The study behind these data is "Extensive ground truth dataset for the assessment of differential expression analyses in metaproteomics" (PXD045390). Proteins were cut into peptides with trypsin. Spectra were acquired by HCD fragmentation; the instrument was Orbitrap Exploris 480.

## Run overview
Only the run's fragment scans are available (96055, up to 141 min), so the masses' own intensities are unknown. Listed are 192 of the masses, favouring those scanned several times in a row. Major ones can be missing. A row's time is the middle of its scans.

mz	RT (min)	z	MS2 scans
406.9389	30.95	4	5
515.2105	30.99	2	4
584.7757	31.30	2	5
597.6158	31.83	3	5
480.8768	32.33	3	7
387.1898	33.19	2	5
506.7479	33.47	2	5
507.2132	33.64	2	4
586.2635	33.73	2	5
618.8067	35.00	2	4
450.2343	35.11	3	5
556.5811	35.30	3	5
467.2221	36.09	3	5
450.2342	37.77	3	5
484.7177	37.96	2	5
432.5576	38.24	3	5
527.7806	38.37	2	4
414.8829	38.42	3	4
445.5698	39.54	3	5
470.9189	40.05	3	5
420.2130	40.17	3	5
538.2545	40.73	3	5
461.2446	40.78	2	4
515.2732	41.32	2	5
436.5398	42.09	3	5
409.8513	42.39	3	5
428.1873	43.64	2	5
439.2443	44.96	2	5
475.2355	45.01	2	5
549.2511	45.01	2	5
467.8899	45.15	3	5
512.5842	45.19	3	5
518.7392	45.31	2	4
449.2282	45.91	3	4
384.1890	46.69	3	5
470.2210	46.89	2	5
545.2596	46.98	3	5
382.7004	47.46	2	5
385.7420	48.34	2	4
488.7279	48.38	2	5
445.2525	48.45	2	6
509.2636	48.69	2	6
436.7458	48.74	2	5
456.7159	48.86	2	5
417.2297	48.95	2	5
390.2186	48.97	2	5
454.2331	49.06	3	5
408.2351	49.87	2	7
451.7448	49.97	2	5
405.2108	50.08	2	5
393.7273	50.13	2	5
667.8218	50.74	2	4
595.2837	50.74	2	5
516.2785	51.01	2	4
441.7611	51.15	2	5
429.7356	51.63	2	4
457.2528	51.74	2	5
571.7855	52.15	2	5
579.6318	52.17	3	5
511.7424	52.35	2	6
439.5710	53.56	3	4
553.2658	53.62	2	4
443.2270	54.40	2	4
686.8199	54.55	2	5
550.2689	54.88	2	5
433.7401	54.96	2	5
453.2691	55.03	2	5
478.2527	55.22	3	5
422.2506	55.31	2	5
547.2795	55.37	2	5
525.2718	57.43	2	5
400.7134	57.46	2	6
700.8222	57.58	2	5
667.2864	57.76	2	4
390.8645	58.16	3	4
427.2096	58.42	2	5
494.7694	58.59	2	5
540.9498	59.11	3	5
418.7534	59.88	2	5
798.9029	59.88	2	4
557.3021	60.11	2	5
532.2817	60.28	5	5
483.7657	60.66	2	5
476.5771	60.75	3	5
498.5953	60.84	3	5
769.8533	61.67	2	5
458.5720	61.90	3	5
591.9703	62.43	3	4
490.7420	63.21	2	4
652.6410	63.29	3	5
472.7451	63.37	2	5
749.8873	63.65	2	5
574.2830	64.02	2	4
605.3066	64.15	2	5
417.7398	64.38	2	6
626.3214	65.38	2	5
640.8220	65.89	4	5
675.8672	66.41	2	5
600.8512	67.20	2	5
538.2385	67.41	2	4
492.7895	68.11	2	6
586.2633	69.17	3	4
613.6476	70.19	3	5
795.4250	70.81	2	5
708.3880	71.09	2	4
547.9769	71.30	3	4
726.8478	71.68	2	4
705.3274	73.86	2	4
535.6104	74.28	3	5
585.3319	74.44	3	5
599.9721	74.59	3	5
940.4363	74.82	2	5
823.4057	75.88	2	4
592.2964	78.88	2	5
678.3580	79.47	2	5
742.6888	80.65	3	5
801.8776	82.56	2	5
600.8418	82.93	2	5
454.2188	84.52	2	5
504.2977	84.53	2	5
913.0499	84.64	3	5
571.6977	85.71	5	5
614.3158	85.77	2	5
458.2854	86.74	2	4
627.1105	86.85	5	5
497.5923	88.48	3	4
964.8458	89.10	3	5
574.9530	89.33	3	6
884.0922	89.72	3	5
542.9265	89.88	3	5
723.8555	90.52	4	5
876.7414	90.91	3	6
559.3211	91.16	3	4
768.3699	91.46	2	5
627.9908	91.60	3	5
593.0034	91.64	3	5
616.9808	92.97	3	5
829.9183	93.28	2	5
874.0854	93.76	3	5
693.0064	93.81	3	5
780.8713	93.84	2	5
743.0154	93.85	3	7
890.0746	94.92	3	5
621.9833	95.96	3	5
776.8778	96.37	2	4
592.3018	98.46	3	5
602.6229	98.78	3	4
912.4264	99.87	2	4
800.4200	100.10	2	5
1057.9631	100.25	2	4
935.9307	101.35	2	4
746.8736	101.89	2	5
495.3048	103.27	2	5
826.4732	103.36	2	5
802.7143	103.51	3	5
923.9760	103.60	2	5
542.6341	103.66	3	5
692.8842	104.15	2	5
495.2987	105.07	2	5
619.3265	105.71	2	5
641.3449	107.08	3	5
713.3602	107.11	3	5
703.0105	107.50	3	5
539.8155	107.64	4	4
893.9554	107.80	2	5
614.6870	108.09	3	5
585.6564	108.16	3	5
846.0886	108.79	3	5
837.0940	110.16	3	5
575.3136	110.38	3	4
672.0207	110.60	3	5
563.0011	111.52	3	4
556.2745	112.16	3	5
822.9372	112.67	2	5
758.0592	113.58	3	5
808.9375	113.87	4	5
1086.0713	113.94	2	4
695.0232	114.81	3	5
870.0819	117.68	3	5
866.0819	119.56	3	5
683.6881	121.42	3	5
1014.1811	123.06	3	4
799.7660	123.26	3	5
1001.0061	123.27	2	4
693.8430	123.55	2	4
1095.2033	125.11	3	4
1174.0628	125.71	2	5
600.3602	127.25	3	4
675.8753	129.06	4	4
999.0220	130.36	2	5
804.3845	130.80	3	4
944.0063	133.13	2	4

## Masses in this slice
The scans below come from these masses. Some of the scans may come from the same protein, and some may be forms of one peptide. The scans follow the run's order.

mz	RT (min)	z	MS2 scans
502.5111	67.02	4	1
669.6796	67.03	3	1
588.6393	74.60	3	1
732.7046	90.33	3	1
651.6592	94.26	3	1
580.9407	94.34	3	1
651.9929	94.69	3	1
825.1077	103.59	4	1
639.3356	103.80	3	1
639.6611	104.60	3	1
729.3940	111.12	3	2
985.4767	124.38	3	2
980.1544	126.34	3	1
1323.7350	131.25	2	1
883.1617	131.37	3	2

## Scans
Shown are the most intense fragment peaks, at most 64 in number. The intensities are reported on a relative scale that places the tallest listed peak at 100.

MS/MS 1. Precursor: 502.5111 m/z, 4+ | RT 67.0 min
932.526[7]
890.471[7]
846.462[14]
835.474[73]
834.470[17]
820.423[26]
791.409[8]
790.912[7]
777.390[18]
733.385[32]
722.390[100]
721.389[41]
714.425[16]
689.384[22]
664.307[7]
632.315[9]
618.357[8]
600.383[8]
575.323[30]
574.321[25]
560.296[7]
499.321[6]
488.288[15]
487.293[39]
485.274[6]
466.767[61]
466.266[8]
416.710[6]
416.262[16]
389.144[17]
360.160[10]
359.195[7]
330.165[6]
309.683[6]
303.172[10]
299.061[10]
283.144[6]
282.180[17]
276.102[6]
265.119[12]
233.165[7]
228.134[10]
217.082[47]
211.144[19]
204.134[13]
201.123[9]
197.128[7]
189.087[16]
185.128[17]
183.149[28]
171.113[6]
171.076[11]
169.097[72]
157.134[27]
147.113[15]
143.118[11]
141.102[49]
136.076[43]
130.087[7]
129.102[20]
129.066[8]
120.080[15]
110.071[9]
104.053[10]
Suggested sequence: TDLPGGNHQQLLDSIRDK
Certainty: 0.90
Peak identities: 110.07 H immonium; 129.10 y1-H2O; 130.09 y1-NH3; 147.11 y1; 189.09 a2; 217.08 b2; 309.68 y5^2; 330.17 b3; 618.36 y5; 733.39 y6; 790.91 y14^2; 791.41 y14^2+i; 846.46 y7
Probably mixed in: APIFSPSVGK (2+), giving 169.10 b2; 204.13 y2; 282.18 b3; 574.32 y6; 721.39 y7; 834.47 y8

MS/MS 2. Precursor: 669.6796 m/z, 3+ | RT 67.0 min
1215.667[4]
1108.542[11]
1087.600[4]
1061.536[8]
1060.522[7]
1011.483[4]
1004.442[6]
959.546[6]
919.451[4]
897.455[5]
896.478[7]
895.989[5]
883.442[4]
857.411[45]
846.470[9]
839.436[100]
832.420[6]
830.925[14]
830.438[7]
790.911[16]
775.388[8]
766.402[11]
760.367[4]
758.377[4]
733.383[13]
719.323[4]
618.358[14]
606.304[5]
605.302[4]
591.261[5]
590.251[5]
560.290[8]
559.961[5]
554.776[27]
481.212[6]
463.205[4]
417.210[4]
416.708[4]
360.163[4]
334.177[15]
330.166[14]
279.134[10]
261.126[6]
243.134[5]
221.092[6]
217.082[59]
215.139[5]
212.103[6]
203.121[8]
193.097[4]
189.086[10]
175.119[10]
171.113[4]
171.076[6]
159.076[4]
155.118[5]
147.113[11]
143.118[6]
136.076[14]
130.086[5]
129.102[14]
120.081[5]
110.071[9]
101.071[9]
The same neutral mass as scan 1, in a different charge state and at about the same time. Recurring here: scan 1's b2, b3, y1, y5, y6, y7 and y14^2.
Suggested sequence: TDLPGGNHQQLLDSIRDK
Certainty: 0.99
Peak identities: 101.07 Q immonium; 110.07 H immonium; 129.10 y1-H2O; 130.09 y1-NH3; 147.11 y1; 189.09 a2; 212.10 internal PGG; 217.08 b2; 330.17 b3; 463.21 internal PGGNH; 559.96 y15^3; 591.26 internal PGGNHQ; 618.36 y5; 733.38 y6; 790.91 y14^2; 830.44 y15-H2O^2; 830.93 y15-NH3^2; 839.44 y15^2; 846.47 y7; 959.55 y8; 1087.60 y9; 1215.67 y10
Probably mixed in: GYIM(+15.99)PGLGDAGDR (2+), giving 175.12 y1; 221.09 b2; 334.18 b3; 481.21 b4; 590.25 y6; 857.41 y9; 1004.44 y10

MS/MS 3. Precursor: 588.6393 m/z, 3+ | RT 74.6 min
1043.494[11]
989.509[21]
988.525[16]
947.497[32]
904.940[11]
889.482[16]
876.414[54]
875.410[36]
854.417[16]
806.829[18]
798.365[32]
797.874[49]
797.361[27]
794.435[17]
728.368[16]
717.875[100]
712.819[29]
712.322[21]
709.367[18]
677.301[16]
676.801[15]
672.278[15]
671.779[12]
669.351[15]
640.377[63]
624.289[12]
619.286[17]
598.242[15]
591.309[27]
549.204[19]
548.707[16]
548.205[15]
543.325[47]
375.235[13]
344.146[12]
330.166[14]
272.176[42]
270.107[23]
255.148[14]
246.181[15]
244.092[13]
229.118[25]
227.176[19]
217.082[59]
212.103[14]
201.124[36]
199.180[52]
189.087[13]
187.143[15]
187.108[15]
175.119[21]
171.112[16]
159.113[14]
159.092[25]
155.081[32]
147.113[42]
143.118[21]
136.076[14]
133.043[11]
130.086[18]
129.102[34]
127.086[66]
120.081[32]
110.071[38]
Compared with scan 1, this peptide measures about 243.12 Da lighter. The peaks in common include scan 1's b2 and b3. Shifted by that mass, divided by the ion's charge: scan 1's y5 to 375.24 (y3 here), y14^2 to 669.35 (y12^2 here).
Suggested sequence: TDLPGGNHQQLLDSIR
Certainty: 0.90
Peak identities: 110.07 H immonium; 175.12 y1; 189.09 a2; 217.08 b2; 330.17 b3; 375.24 y3; 669.35 y12^2; 709.37 y13-NH3^2; 717.88 y13^2
Probably mixed in: GPGTDLTIGLADGHEWHGGASTAK (4+), giving 147.11 y1; 155.08 b2; 212.10 b3; 591.31 y7; 728.37 y8; 1043.49 y10

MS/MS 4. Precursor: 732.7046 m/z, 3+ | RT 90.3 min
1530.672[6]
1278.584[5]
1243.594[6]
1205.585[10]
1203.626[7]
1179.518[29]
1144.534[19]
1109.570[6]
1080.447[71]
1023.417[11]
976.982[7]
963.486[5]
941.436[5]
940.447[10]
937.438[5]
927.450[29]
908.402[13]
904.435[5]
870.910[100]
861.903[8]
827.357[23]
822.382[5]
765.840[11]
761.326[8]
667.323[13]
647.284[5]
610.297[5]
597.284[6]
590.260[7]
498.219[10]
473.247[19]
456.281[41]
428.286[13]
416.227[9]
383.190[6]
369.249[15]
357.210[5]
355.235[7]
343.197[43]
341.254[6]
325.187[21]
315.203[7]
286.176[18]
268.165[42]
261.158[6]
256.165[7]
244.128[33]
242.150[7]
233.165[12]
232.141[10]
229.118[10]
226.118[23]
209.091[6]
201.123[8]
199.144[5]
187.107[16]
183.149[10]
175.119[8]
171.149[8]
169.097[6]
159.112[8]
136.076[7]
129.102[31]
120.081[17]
Suggested sequence: DKVLPLGDDVGFIC(+57.02)GHGPGSR
Certainty: 0.99
Peak identities: 120.08 F immonium; 175.12 y1; 226.12 b2-H2O; 233.17 internal FI-CO; 244.13 b2; 261.16 internal FI; 268.17 b5-H2O^2; 315.20 a3; 325.19 b3-H2O; 341.25 internal KVL; 343.20 b3; 383.19 internal PLGD; 416.23 y4; 428.29 a4; 456.28 b4; 473.25 y5; 498.22 internal PLGDD; 597.28 internal PLGDDV; 610.30 y6; 667.32 y7; 765.84 y15^2; 822.38 y16^2; 827.36 y8; 861.90 y17-H2O^2; 870.91 y17^2; 927.45 y18^2; 940.45 y9; 976.98 y19^2; 1109.57 b11; 1144.53 y11; 1243.59 y12; 1530.67 y15

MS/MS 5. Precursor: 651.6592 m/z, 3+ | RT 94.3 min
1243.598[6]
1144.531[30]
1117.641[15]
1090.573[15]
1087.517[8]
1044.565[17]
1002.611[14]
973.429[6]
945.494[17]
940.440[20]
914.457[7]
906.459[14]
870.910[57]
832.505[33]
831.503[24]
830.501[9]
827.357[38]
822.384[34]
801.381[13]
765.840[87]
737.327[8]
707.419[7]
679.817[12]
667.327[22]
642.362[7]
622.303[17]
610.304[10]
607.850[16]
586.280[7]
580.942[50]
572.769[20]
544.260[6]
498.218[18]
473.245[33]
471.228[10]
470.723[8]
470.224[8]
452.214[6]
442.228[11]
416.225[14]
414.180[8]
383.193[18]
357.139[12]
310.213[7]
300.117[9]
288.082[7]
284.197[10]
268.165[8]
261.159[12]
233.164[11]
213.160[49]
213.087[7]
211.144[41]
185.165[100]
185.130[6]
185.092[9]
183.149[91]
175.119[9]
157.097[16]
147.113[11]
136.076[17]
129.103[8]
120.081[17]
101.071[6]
Against scan 4, this peptide measures about 243.14 Da lighter. Shared peaks include that scan's y7, y8, y9, y11, y12, y15^2, y16^2 and y17^2.
Suggested sequence: VLPLGDDVGFIC(+57.02)GHGPGSR
Certainty: 0.99
Peak identities: 120.08 F immonium; 129.10 internal VG-CO; 157.10 internal VG; 175.12 y1; 183.15 internal LP-CO; 185.17 a2; 211.14 internal LP; 213.16 b2; 233.16 internal FI-CO; 261.16 internal FI; 268.17 internal PLG; 288.08 internal GDD; 310.21 b3; 383.19 internal PLGD; 414.18 y8^2; 416.23 y4; 470.72 y9^2; 473.25 y5; 498.22 internal PLGDD; 544.26 y10^2; 572.77 y11^2; 580.94 y17^3; 610.30 y6; 622.30 y12^2; 667.33 y7; 679.82 y13^2; 737.33 y14^2; 765.84 y15^2; 822.38 y16^2; 827.36 y8; 870.91 y17^2; 940.44 y9; 1087.52 y10; 1144.53 y11; 1243.60 y12
Probably mixed in: SPDGISIEILQK (2+), giving 147.11 y1; 185.09 b2; 300.12 b3; 357.14 b4; 470.22 b5; 830.50 y7

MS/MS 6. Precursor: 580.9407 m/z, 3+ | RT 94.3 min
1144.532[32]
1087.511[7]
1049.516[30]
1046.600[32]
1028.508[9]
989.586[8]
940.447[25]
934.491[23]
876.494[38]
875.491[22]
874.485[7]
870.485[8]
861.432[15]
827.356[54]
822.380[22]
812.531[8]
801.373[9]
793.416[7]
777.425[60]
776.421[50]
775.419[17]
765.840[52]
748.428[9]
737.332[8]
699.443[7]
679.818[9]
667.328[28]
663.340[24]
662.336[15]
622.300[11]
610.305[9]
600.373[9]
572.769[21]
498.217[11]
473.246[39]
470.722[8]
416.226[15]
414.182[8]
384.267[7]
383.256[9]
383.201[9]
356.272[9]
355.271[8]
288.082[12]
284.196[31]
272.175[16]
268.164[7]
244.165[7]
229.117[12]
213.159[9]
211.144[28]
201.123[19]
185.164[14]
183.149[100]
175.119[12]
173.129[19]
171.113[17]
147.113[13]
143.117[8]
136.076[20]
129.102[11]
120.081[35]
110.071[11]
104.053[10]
Compared with scan 5, this peptide measures about 212.16 Da lighter. Shared peaks include that scan's y10, y11, y11^2, y12^2, y13^2, y14^2, y15^2 and y16^2.
Suggested sequence: PLGDDVGFIC(+57.02)GHGPGSR
Certainty: 0.99
Peak identities: 110.07 H immonium; 120.08 F immonium; 143.12 internal LG-CO; 171.11 internal LG; 175.12 y1; 183.15 a2; 211.14 b2; 268.16 b3; 288.08 internal GDD; 414.18 y8^2; 416.23 y4; 470.72 y9^2; 473.25 y5; 498.22 b5; 572.77 y11^2; 610.31 y6; 622.30 y12^2; 667.33 y7; 679.82 y13^2; 737.33 y14^2; 765.84 y15^2; 801.37 b8; 822.38 y16^2; 827.36 y8; 940.45 y9; 1087.51 y10; 1144.53 y11

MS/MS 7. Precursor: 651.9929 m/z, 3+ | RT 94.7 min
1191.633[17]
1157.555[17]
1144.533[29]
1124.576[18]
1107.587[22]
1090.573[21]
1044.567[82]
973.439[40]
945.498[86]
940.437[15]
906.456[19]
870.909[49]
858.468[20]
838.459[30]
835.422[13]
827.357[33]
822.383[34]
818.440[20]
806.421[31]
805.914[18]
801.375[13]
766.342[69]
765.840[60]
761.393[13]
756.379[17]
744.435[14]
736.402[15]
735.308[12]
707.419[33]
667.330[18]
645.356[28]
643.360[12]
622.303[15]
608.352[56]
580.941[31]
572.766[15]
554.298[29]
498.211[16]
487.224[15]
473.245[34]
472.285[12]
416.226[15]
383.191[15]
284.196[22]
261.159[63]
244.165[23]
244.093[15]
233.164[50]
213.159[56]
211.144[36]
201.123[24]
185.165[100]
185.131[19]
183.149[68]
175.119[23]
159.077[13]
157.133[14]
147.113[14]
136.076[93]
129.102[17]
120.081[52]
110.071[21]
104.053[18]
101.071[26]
Suggested sequence: VLPLGDDVGFIC(+57.02)GHGPGSR selected as M+1
Certainty: 0.99
Peak identities: 110.07 H immonium; 120.08 F immonium; 175.12 y1; 185.17 a2; 213.16 b2; 383.19 internal PLGD; 416.23 y4; 473.25 y5; 572.77 y11^2; 580.94 y17^3; 622.30 y12^2; 667.33 y7; 765.84 y15^2; 766.34 y15^2+i; 822.38 y16^2; 827.36 y8; 870.91 y17^2; 940.44 y9; 1144.53 y11

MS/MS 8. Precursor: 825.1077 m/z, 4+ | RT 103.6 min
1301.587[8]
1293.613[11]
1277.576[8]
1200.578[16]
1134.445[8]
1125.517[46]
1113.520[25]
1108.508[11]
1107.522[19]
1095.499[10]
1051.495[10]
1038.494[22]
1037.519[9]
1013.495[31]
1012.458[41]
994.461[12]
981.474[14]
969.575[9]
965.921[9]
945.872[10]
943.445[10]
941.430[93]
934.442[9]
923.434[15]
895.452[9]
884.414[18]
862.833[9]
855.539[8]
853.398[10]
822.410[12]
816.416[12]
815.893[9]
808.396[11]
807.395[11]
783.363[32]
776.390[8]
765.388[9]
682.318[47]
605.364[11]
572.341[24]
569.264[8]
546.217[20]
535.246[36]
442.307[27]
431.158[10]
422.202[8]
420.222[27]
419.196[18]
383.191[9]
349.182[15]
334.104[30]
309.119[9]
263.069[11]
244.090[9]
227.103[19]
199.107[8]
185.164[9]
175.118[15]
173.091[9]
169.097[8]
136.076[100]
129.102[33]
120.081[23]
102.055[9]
Suggested sequence: no peptide assigned

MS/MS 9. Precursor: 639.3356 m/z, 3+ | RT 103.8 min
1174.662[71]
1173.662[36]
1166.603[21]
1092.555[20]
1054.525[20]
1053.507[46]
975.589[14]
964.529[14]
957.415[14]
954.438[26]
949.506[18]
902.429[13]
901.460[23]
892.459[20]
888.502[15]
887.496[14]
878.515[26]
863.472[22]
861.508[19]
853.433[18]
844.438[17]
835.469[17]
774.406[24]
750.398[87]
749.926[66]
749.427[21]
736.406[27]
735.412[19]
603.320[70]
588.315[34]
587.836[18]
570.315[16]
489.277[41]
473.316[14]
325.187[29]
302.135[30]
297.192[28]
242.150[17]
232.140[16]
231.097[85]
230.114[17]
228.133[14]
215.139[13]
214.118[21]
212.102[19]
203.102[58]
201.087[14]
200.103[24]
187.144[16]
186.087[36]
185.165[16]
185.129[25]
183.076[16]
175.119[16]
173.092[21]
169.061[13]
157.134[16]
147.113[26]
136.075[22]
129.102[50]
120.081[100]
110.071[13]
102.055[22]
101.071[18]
Suggested sequence: AQNFAHLGDVLFNGSIGR
Certainty: 0.90
Peak identities: 101.07 Q immonium; 110.07 H immonium; 120.08 F immonium; 175.12 y1; 183.08 b2-NH3; 200.10 b2; 232.14 y2; 489.28 y5; 603.32 y6; 750.40 y7; 863.47 y8; 954.44 b9; 1053.51 b10; 1166.60 b11
Probably mixed in: TEANPGGLPIEVFDGLRK (3+), giving 147.11 y1; 231.10 b2; 302.14 b3; 473.32 y4; 735.41 y6; 1173.66 y10

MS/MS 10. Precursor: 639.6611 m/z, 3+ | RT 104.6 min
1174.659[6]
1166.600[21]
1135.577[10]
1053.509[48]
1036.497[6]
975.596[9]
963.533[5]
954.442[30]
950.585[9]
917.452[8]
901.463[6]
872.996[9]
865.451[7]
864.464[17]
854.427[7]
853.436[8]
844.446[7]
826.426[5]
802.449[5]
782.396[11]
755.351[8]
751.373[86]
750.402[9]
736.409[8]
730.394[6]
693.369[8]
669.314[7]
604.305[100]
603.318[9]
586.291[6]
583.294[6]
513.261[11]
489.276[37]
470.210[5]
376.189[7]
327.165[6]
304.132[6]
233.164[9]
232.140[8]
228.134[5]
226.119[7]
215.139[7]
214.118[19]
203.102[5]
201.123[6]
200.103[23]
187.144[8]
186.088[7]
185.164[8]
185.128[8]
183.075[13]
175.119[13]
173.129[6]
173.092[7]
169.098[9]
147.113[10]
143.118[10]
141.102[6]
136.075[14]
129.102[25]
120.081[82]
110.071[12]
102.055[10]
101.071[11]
Relative to scan 9, this peptide measures about 0.98 Da heavier. Recurring here: scan 9's b2, b9, b10, b11, y1, y2 and y5. Moved by the same mass: that scan's y6 to 604.31, y7 to 751.37, y8 to 864.46.
Suggested sequence: AQNFAHLGDVLFN(+0.98)GSIGR
Certainty: 0.99
Peak identities: 101.07 Q immonium; 110.07 H immonium; 120.08 F immonium; 173.13 internal SI-CO; 175.12 y1; 183.08 b2-NH3; 200.10 b2; 201.12 internal SI; 232.14 y2; 376.19 y7^2; 489.28 y5; 586.29 y6-H2O; 604.31 y6; 669.31 b6; 693.37 y13^2; 751.37 y7; 782.40 b7; 864.46 y8; 954.44 b9; 963.53 y9; 1036.50 b10-NH3; 1053.51 b10; 1135.58 y11; 1166.60 b11

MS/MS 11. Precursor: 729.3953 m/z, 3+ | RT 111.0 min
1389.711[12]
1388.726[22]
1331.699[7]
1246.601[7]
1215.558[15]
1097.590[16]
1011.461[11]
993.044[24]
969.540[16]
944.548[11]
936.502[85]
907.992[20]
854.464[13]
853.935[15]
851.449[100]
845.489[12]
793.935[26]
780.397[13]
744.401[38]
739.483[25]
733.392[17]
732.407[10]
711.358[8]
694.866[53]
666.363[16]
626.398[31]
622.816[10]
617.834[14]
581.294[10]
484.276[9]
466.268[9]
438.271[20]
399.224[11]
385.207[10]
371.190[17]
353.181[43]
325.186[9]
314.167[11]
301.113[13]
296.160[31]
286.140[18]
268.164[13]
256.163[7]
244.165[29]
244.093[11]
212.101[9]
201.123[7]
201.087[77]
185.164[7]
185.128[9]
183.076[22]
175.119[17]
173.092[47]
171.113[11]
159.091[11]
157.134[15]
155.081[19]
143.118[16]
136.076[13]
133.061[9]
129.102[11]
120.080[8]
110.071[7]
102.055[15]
Suggested sequence: EALGIDVVGPHQDDLPLLQR selected as M+1
Certainty: 0.99
Peak identities: 102.06 a1; 110.07 H immonium; 143.12 internal LG-CO; 155.08 internal GP; 157.13 internal AL-CO; 171.11 internal LG; 173.09 a2; 175.12 y1; 183.08 b2-H2O; 185.13 internal AL; 201.09 b2; 244.09 internal QD; 256.16 internal VVG; 286.14 internal GID; 296.16 b3-H2O; 314.17 b3; 353.18 b4-H2O; 371.19 b4; 385.21 internal GIDV; 399.22 internal LGID; 466.27 b5-H2O; 484.28 b5; 581.29 b6-H2O; 617.83 y10^2; 626.40 y5; 666.36 y11^2; 694.87 y12^2; 739.48 y6; 744.40 y13^2; 793.94 y14^2; 851.45 y15^2; 854.46 b9; 907.99 y16^2; 936.50 y17^2; 969.54 y8; 993.04 y18^2; 1097.59 y9; 1331.70 y11; 1388.73 y12

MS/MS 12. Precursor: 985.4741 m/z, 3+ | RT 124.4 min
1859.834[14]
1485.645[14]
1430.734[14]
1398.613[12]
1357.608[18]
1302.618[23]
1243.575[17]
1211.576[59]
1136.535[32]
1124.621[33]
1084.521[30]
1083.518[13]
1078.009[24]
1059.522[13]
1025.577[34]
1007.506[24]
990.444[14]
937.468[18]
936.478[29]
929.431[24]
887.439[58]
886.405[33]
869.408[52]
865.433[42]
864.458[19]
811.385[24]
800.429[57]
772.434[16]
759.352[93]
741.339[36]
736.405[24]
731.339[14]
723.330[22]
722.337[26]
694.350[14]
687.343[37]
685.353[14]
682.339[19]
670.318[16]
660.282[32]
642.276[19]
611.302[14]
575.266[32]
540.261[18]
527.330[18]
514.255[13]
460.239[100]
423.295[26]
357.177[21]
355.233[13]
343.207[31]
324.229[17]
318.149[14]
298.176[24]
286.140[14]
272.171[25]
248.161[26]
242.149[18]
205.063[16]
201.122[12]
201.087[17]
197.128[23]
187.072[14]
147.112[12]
Suggested sequence: GM(+15.99)LQAGIIPVTPFQQNC(+57.02)TIFFDPDTK
Certainty: 0.90
Peak identities: 147.11 y1; 205.06 b2; 242.15 internal AGI; 248.16 y2; 298.18 internal PVT; 318.15 b3; 324.23 internal IIP; 355.23 internal AGII; 423.30 internal IIPV; 460.24 y4; 575.27 y5; 670.32 b7-NH3; 687.34 b7; 722.34 y6; 772.43 a8; 800.43 b8; 869.41 y7; 929.43 y15^2; 1078.01 y18^2; 1083.52 y9; 1243.58 y10; 1357.61 y11; 1485.65 y12
Probably mixed in: DLGASSEVPVEPALEEAAEG (2+), giving 286.14 b3; 357.18 b4; 660.28 b7; 759.35 b8; 1211.58 y12

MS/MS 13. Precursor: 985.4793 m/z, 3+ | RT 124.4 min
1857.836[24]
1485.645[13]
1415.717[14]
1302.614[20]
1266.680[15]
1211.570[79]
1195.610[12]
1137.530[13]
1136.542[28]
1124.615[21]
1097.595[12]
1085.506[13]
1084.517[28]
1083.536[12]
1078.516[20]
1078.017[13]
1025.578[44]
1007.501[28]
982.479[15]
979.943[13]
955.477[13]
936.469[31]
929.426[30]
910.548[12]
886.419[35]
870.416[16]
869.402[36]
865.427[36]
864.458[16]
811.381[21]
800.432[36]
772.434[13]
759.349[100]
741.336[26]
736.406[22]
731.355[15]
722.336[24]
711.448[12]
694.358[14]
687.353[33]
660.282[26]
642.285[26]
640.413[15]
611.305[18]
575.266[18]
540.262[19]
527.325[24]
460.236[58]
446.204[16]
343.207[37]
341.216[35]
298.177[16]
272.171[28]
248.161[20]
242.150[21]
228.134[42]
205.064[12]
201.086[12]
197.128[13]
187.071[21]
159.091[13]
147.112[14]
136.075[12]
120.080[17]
The same precursor as scan 12 and at about the same time. Shared peaks include that scan's y4, y5, y6, y7, y9, y12, y15^2 and y18^2.
Suggested sequence: GM(+15.99)LQAGIIPVTPFQQNC(+57.02)TIFFDPDTK
Certainty: 0.90
Peak identities: 120.08 F immonium; 147.11 y1; 205.06 b2; 242.15 internal AGI; 248.16 y2; 298.18 internal PVT; 446.20 b4; 460.24 y4; 575.27 y5; 687.35 b7; 722.34 y6; 772.43 a8; 800.43 b8; 869.40 y7; 929.43 y15^2; 979.94 y16^2; 982.48 y8; 1078.02 y18^2; 1078.52 y18^2+i; 1083.54 y9; 1097.60 b11; 1485.65 y12; 1857.84 y15
Probably mixed in: DLGASSEVPVEPALEEAAEG (2+), giving 660.28 b7; 759.35 b8; 886.42 y9; 955.48 b10; 1084.52 b11; 1211.57 y12

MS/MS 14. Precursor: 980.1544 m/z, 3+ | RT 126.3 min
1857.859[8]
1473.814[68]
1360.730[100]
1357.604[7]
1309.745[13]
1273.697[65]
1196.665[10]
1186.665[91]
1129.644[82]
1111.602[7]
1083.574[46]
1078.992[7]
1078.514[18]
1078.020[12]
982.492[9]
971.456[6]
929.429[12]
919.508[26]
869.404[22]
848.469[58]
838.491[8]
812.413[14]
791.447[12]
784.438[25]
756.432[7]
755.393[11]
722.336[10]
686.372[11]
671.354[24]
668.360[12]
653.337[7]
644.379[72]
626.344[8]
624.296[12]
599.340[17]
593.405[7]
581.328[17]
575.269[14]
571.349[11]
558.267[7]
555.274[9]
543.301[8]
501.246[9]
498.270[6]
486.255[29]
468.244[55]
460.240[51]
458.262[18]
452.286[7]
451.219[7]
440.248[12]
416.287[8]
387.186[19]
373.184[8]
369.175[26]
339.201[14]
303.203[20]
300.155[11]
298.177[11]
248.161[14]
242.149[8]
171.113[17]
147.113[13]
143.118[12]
Compared with scan 12, the neutral mass is about 15.96 Da lighter. The peaks in common include that scan's y2, y4, y5, y6, y7, y11, y15^2 and y18^2.
Suggested sequence: GMLQAGIIPVTPFQQNC(+57.02)TIFFDPDTK
Certainty: 0.98
Peak identities: 147.11 y1; 248.16 y2; 460.24 y4; 501.25 b5; 558.27 b6; 575.27 y5; 653.34 b7-H2O; 671.35 b7; 722.34 y6; 784.44 b8; 869.40 y7; 929.43 y15^2; 982.49 y8; 1078.02 y18^2; 1078.51 y18^2+i; 1357.60 y11; 1857.86 y15
Probably mixed in: GIESVLSSGPLAGFPMLGVK (2+), giving 171.11 b2; 300.16 b3; 303.20 y3; 387.19 b4; 416.29 y4; 486.26 b5; 599.34 b6; 644.38 y6; 686.37 b7; 791.45 y7; 848.47 y8; 919.51 y9; 1111.60 b12; 1129.64 y11; 1186.67 y12; 1273.70 y13; 1360.73 y14; 1473.81 y15

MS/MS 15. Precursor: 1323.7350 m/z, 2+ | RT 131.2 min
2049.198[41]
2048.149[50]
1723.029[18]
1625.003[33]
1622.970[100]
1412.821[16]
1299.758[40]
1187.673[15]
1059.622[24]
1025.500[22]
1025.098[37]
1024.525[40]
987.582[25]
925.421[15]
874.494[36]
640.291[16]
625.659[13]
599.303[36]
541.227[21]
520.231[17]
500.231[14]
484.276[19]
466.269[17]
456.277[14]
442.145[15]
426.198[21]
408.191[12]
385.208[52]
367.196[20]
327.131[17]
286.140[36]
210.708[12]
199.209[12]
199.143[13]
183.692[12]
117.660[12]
Suggested sequence: EGVVVDPGGDVPLILQAITQNGLTIK
Certainty: 0.90
Peak identities: 199.14 internal VV; 286.14 b3; 327.13 internal DPGG; 367.20 b4-H2O; 385.21 b4; 426.20 internal PGGDV; 456.28 a5; 466.27 b5-H2O; 484.28 b5; 599.30 b6; 874.49 y8; 925.42 b10; 987.58 y9; 1299.76 y12; 1412.82 y13; 1622.97 y15; 2048.15 y20

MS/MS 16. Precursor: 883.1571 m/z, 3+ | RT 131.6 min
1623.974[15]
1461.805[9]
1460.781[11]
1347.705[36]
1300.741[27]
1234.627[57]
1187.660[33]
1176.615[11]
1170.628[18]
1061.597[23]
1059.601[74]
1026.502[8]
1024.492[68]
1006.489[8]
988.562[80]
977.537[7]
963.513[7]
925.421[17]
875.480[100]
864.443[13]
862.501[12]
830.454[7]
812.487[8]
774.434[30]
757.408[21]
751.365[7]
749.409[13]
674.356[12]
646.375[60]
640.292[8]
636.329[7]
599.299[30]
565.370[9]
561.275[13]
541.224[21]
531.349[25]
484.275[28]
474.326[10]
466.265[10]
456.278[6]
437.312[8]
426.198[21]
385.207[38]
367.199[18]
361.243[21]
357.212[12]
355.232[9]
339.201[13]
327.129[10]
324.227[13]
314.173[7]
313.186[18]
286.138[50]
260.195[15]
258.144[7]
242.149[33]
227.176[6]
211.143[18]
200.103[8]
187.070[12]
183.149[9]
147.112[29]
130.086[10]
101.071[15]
Relative to scan 15, the neutral mass is about 0.99 Da heavier. Shared peaks include scan 15's b3, b4, b5, b6 and b10. Shifted by that mass: scan 15's y8 to 875.48, y9 to 988.56, y12 to 1300.74, y15 to 1623.97.
Suggested sequence: EGVVVDPGGDVPLILQAITQN(+0.98)GLTIK
Certainty: 0.98
Peak identities: 101.07 Q immonium; 130.09 y1-NH3; 147.11 y1; 183.15 internal PL-CO; 187.07 b2; 200.10 internal QA; 211.14 internal PL; 227.18 internal LI; 242.15 internal LQ; 258.14 a3; 260.20 y2; 286.14 b3; 313.19 internal LQA; 324.23 internal PLI; 327.13 internal DPGG; 355.23 internal ILQ; 357.21 a4; 361.24 y3; 367.20 b4-H2O; 385.21 b4; 426.20 internal PGGDV; 437.31 internal PLIL; 456.28 a5; 466.27 b5-H2O; 474.33 y4; 484.28 b5; 531.35 y5; 565.37 internal PLILQ; 599.30 b6; 646.38 y6; 757.41 y7-NH3; 774.43 y7; 812.49 y15^2; 875.48 y8; 925.42 b10; 988.56 y9; 1006.49 b11-H2O; 1024.49 b11; 1059.60 y10; 1170.63 y11-NH3; 1187.66 y11; 1234.63 b13; 1300.74 y12; 1347.71 b14; 1460.78 b15; 1623.97 y15

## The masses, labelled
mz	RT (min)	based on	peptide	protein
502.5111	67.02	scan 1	TDLPGGNHQQLLDSIRDK	Beta-lactamase family protein (Q1MDN1)
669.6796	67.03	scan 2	TDLPGGNHQQLLDSIRDK	Beta-lactamase family protein (Q1MDN1)
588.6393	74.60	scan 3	TDLPGGNHQQLLDSIR	Beta-lactamase family protein (Q1MDN1)
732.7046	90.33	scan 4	DKVLPLGDDVGFIC(+57.02)GHGPGSR	Beta-lactamase family protein (Q1MDN1)
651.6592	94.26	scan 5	VLPLGDDVGFIC(+57.02)GHGPGSR	Beta-lactamase family protein (Q1MDN1)
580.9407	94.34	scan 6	PLGDDVGFIC(+57.02)GHGPGSR	Beta-lactamase family protein (Q1MDN1)
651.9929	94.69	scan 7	VLPLGDDVGFIC(+57.02)GHGPGSR selected as M+1	Beta-lactamase family protein (Q1MDN1)
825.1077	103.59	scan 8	unassigned	-
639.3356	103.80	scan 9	AQNFAHLGDVLFNGSIGR	Beta-lactamase family protein (Q1MDN1)
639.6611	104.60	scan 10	AQNFAHLGDVLFN(+0.98)GSIGR	Beta-lactamase family protein (Q1MDN1)
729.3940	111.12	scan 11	EALGIDVVGPHQDDLPLLQR selected as M+1	Beta-lactamase family protein (Q1MDN1)
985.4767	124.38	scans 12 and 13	GM(+15.99)LQAGIIPVTPFQQNC(+57.02)TIFFDPDTK	Beta-lactamase family protein (Q1MDN1)
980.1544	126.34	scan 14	GMLQAGIIPVTPFQQNC(+57.02)TIFFDPDTK	Beta-lactamase family protein (Q1MDN1)
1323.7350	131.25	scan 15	EGVVVDPGGDVPLILQAITQNGLTIK	Beta-lactamase family protein (Q1MDN1)
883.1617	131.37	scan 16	EGVVVDPGGDVPLILQAITQN(+0.98)GLTIK	Beta-lactamase family protein (Q1MDN1)

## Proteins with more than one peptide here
- Scans 1, 2, 3, 4, 5, 6, 7, 9, 10, 11, 12, 13, 14, 15 and 16: 9 peptides of Beta-lactamase family protein (RL3458, Q1MDN1, Rhizobium johnstonii). These scans cover residues 2-53, 73-92 and 146-200 of its 214 residues.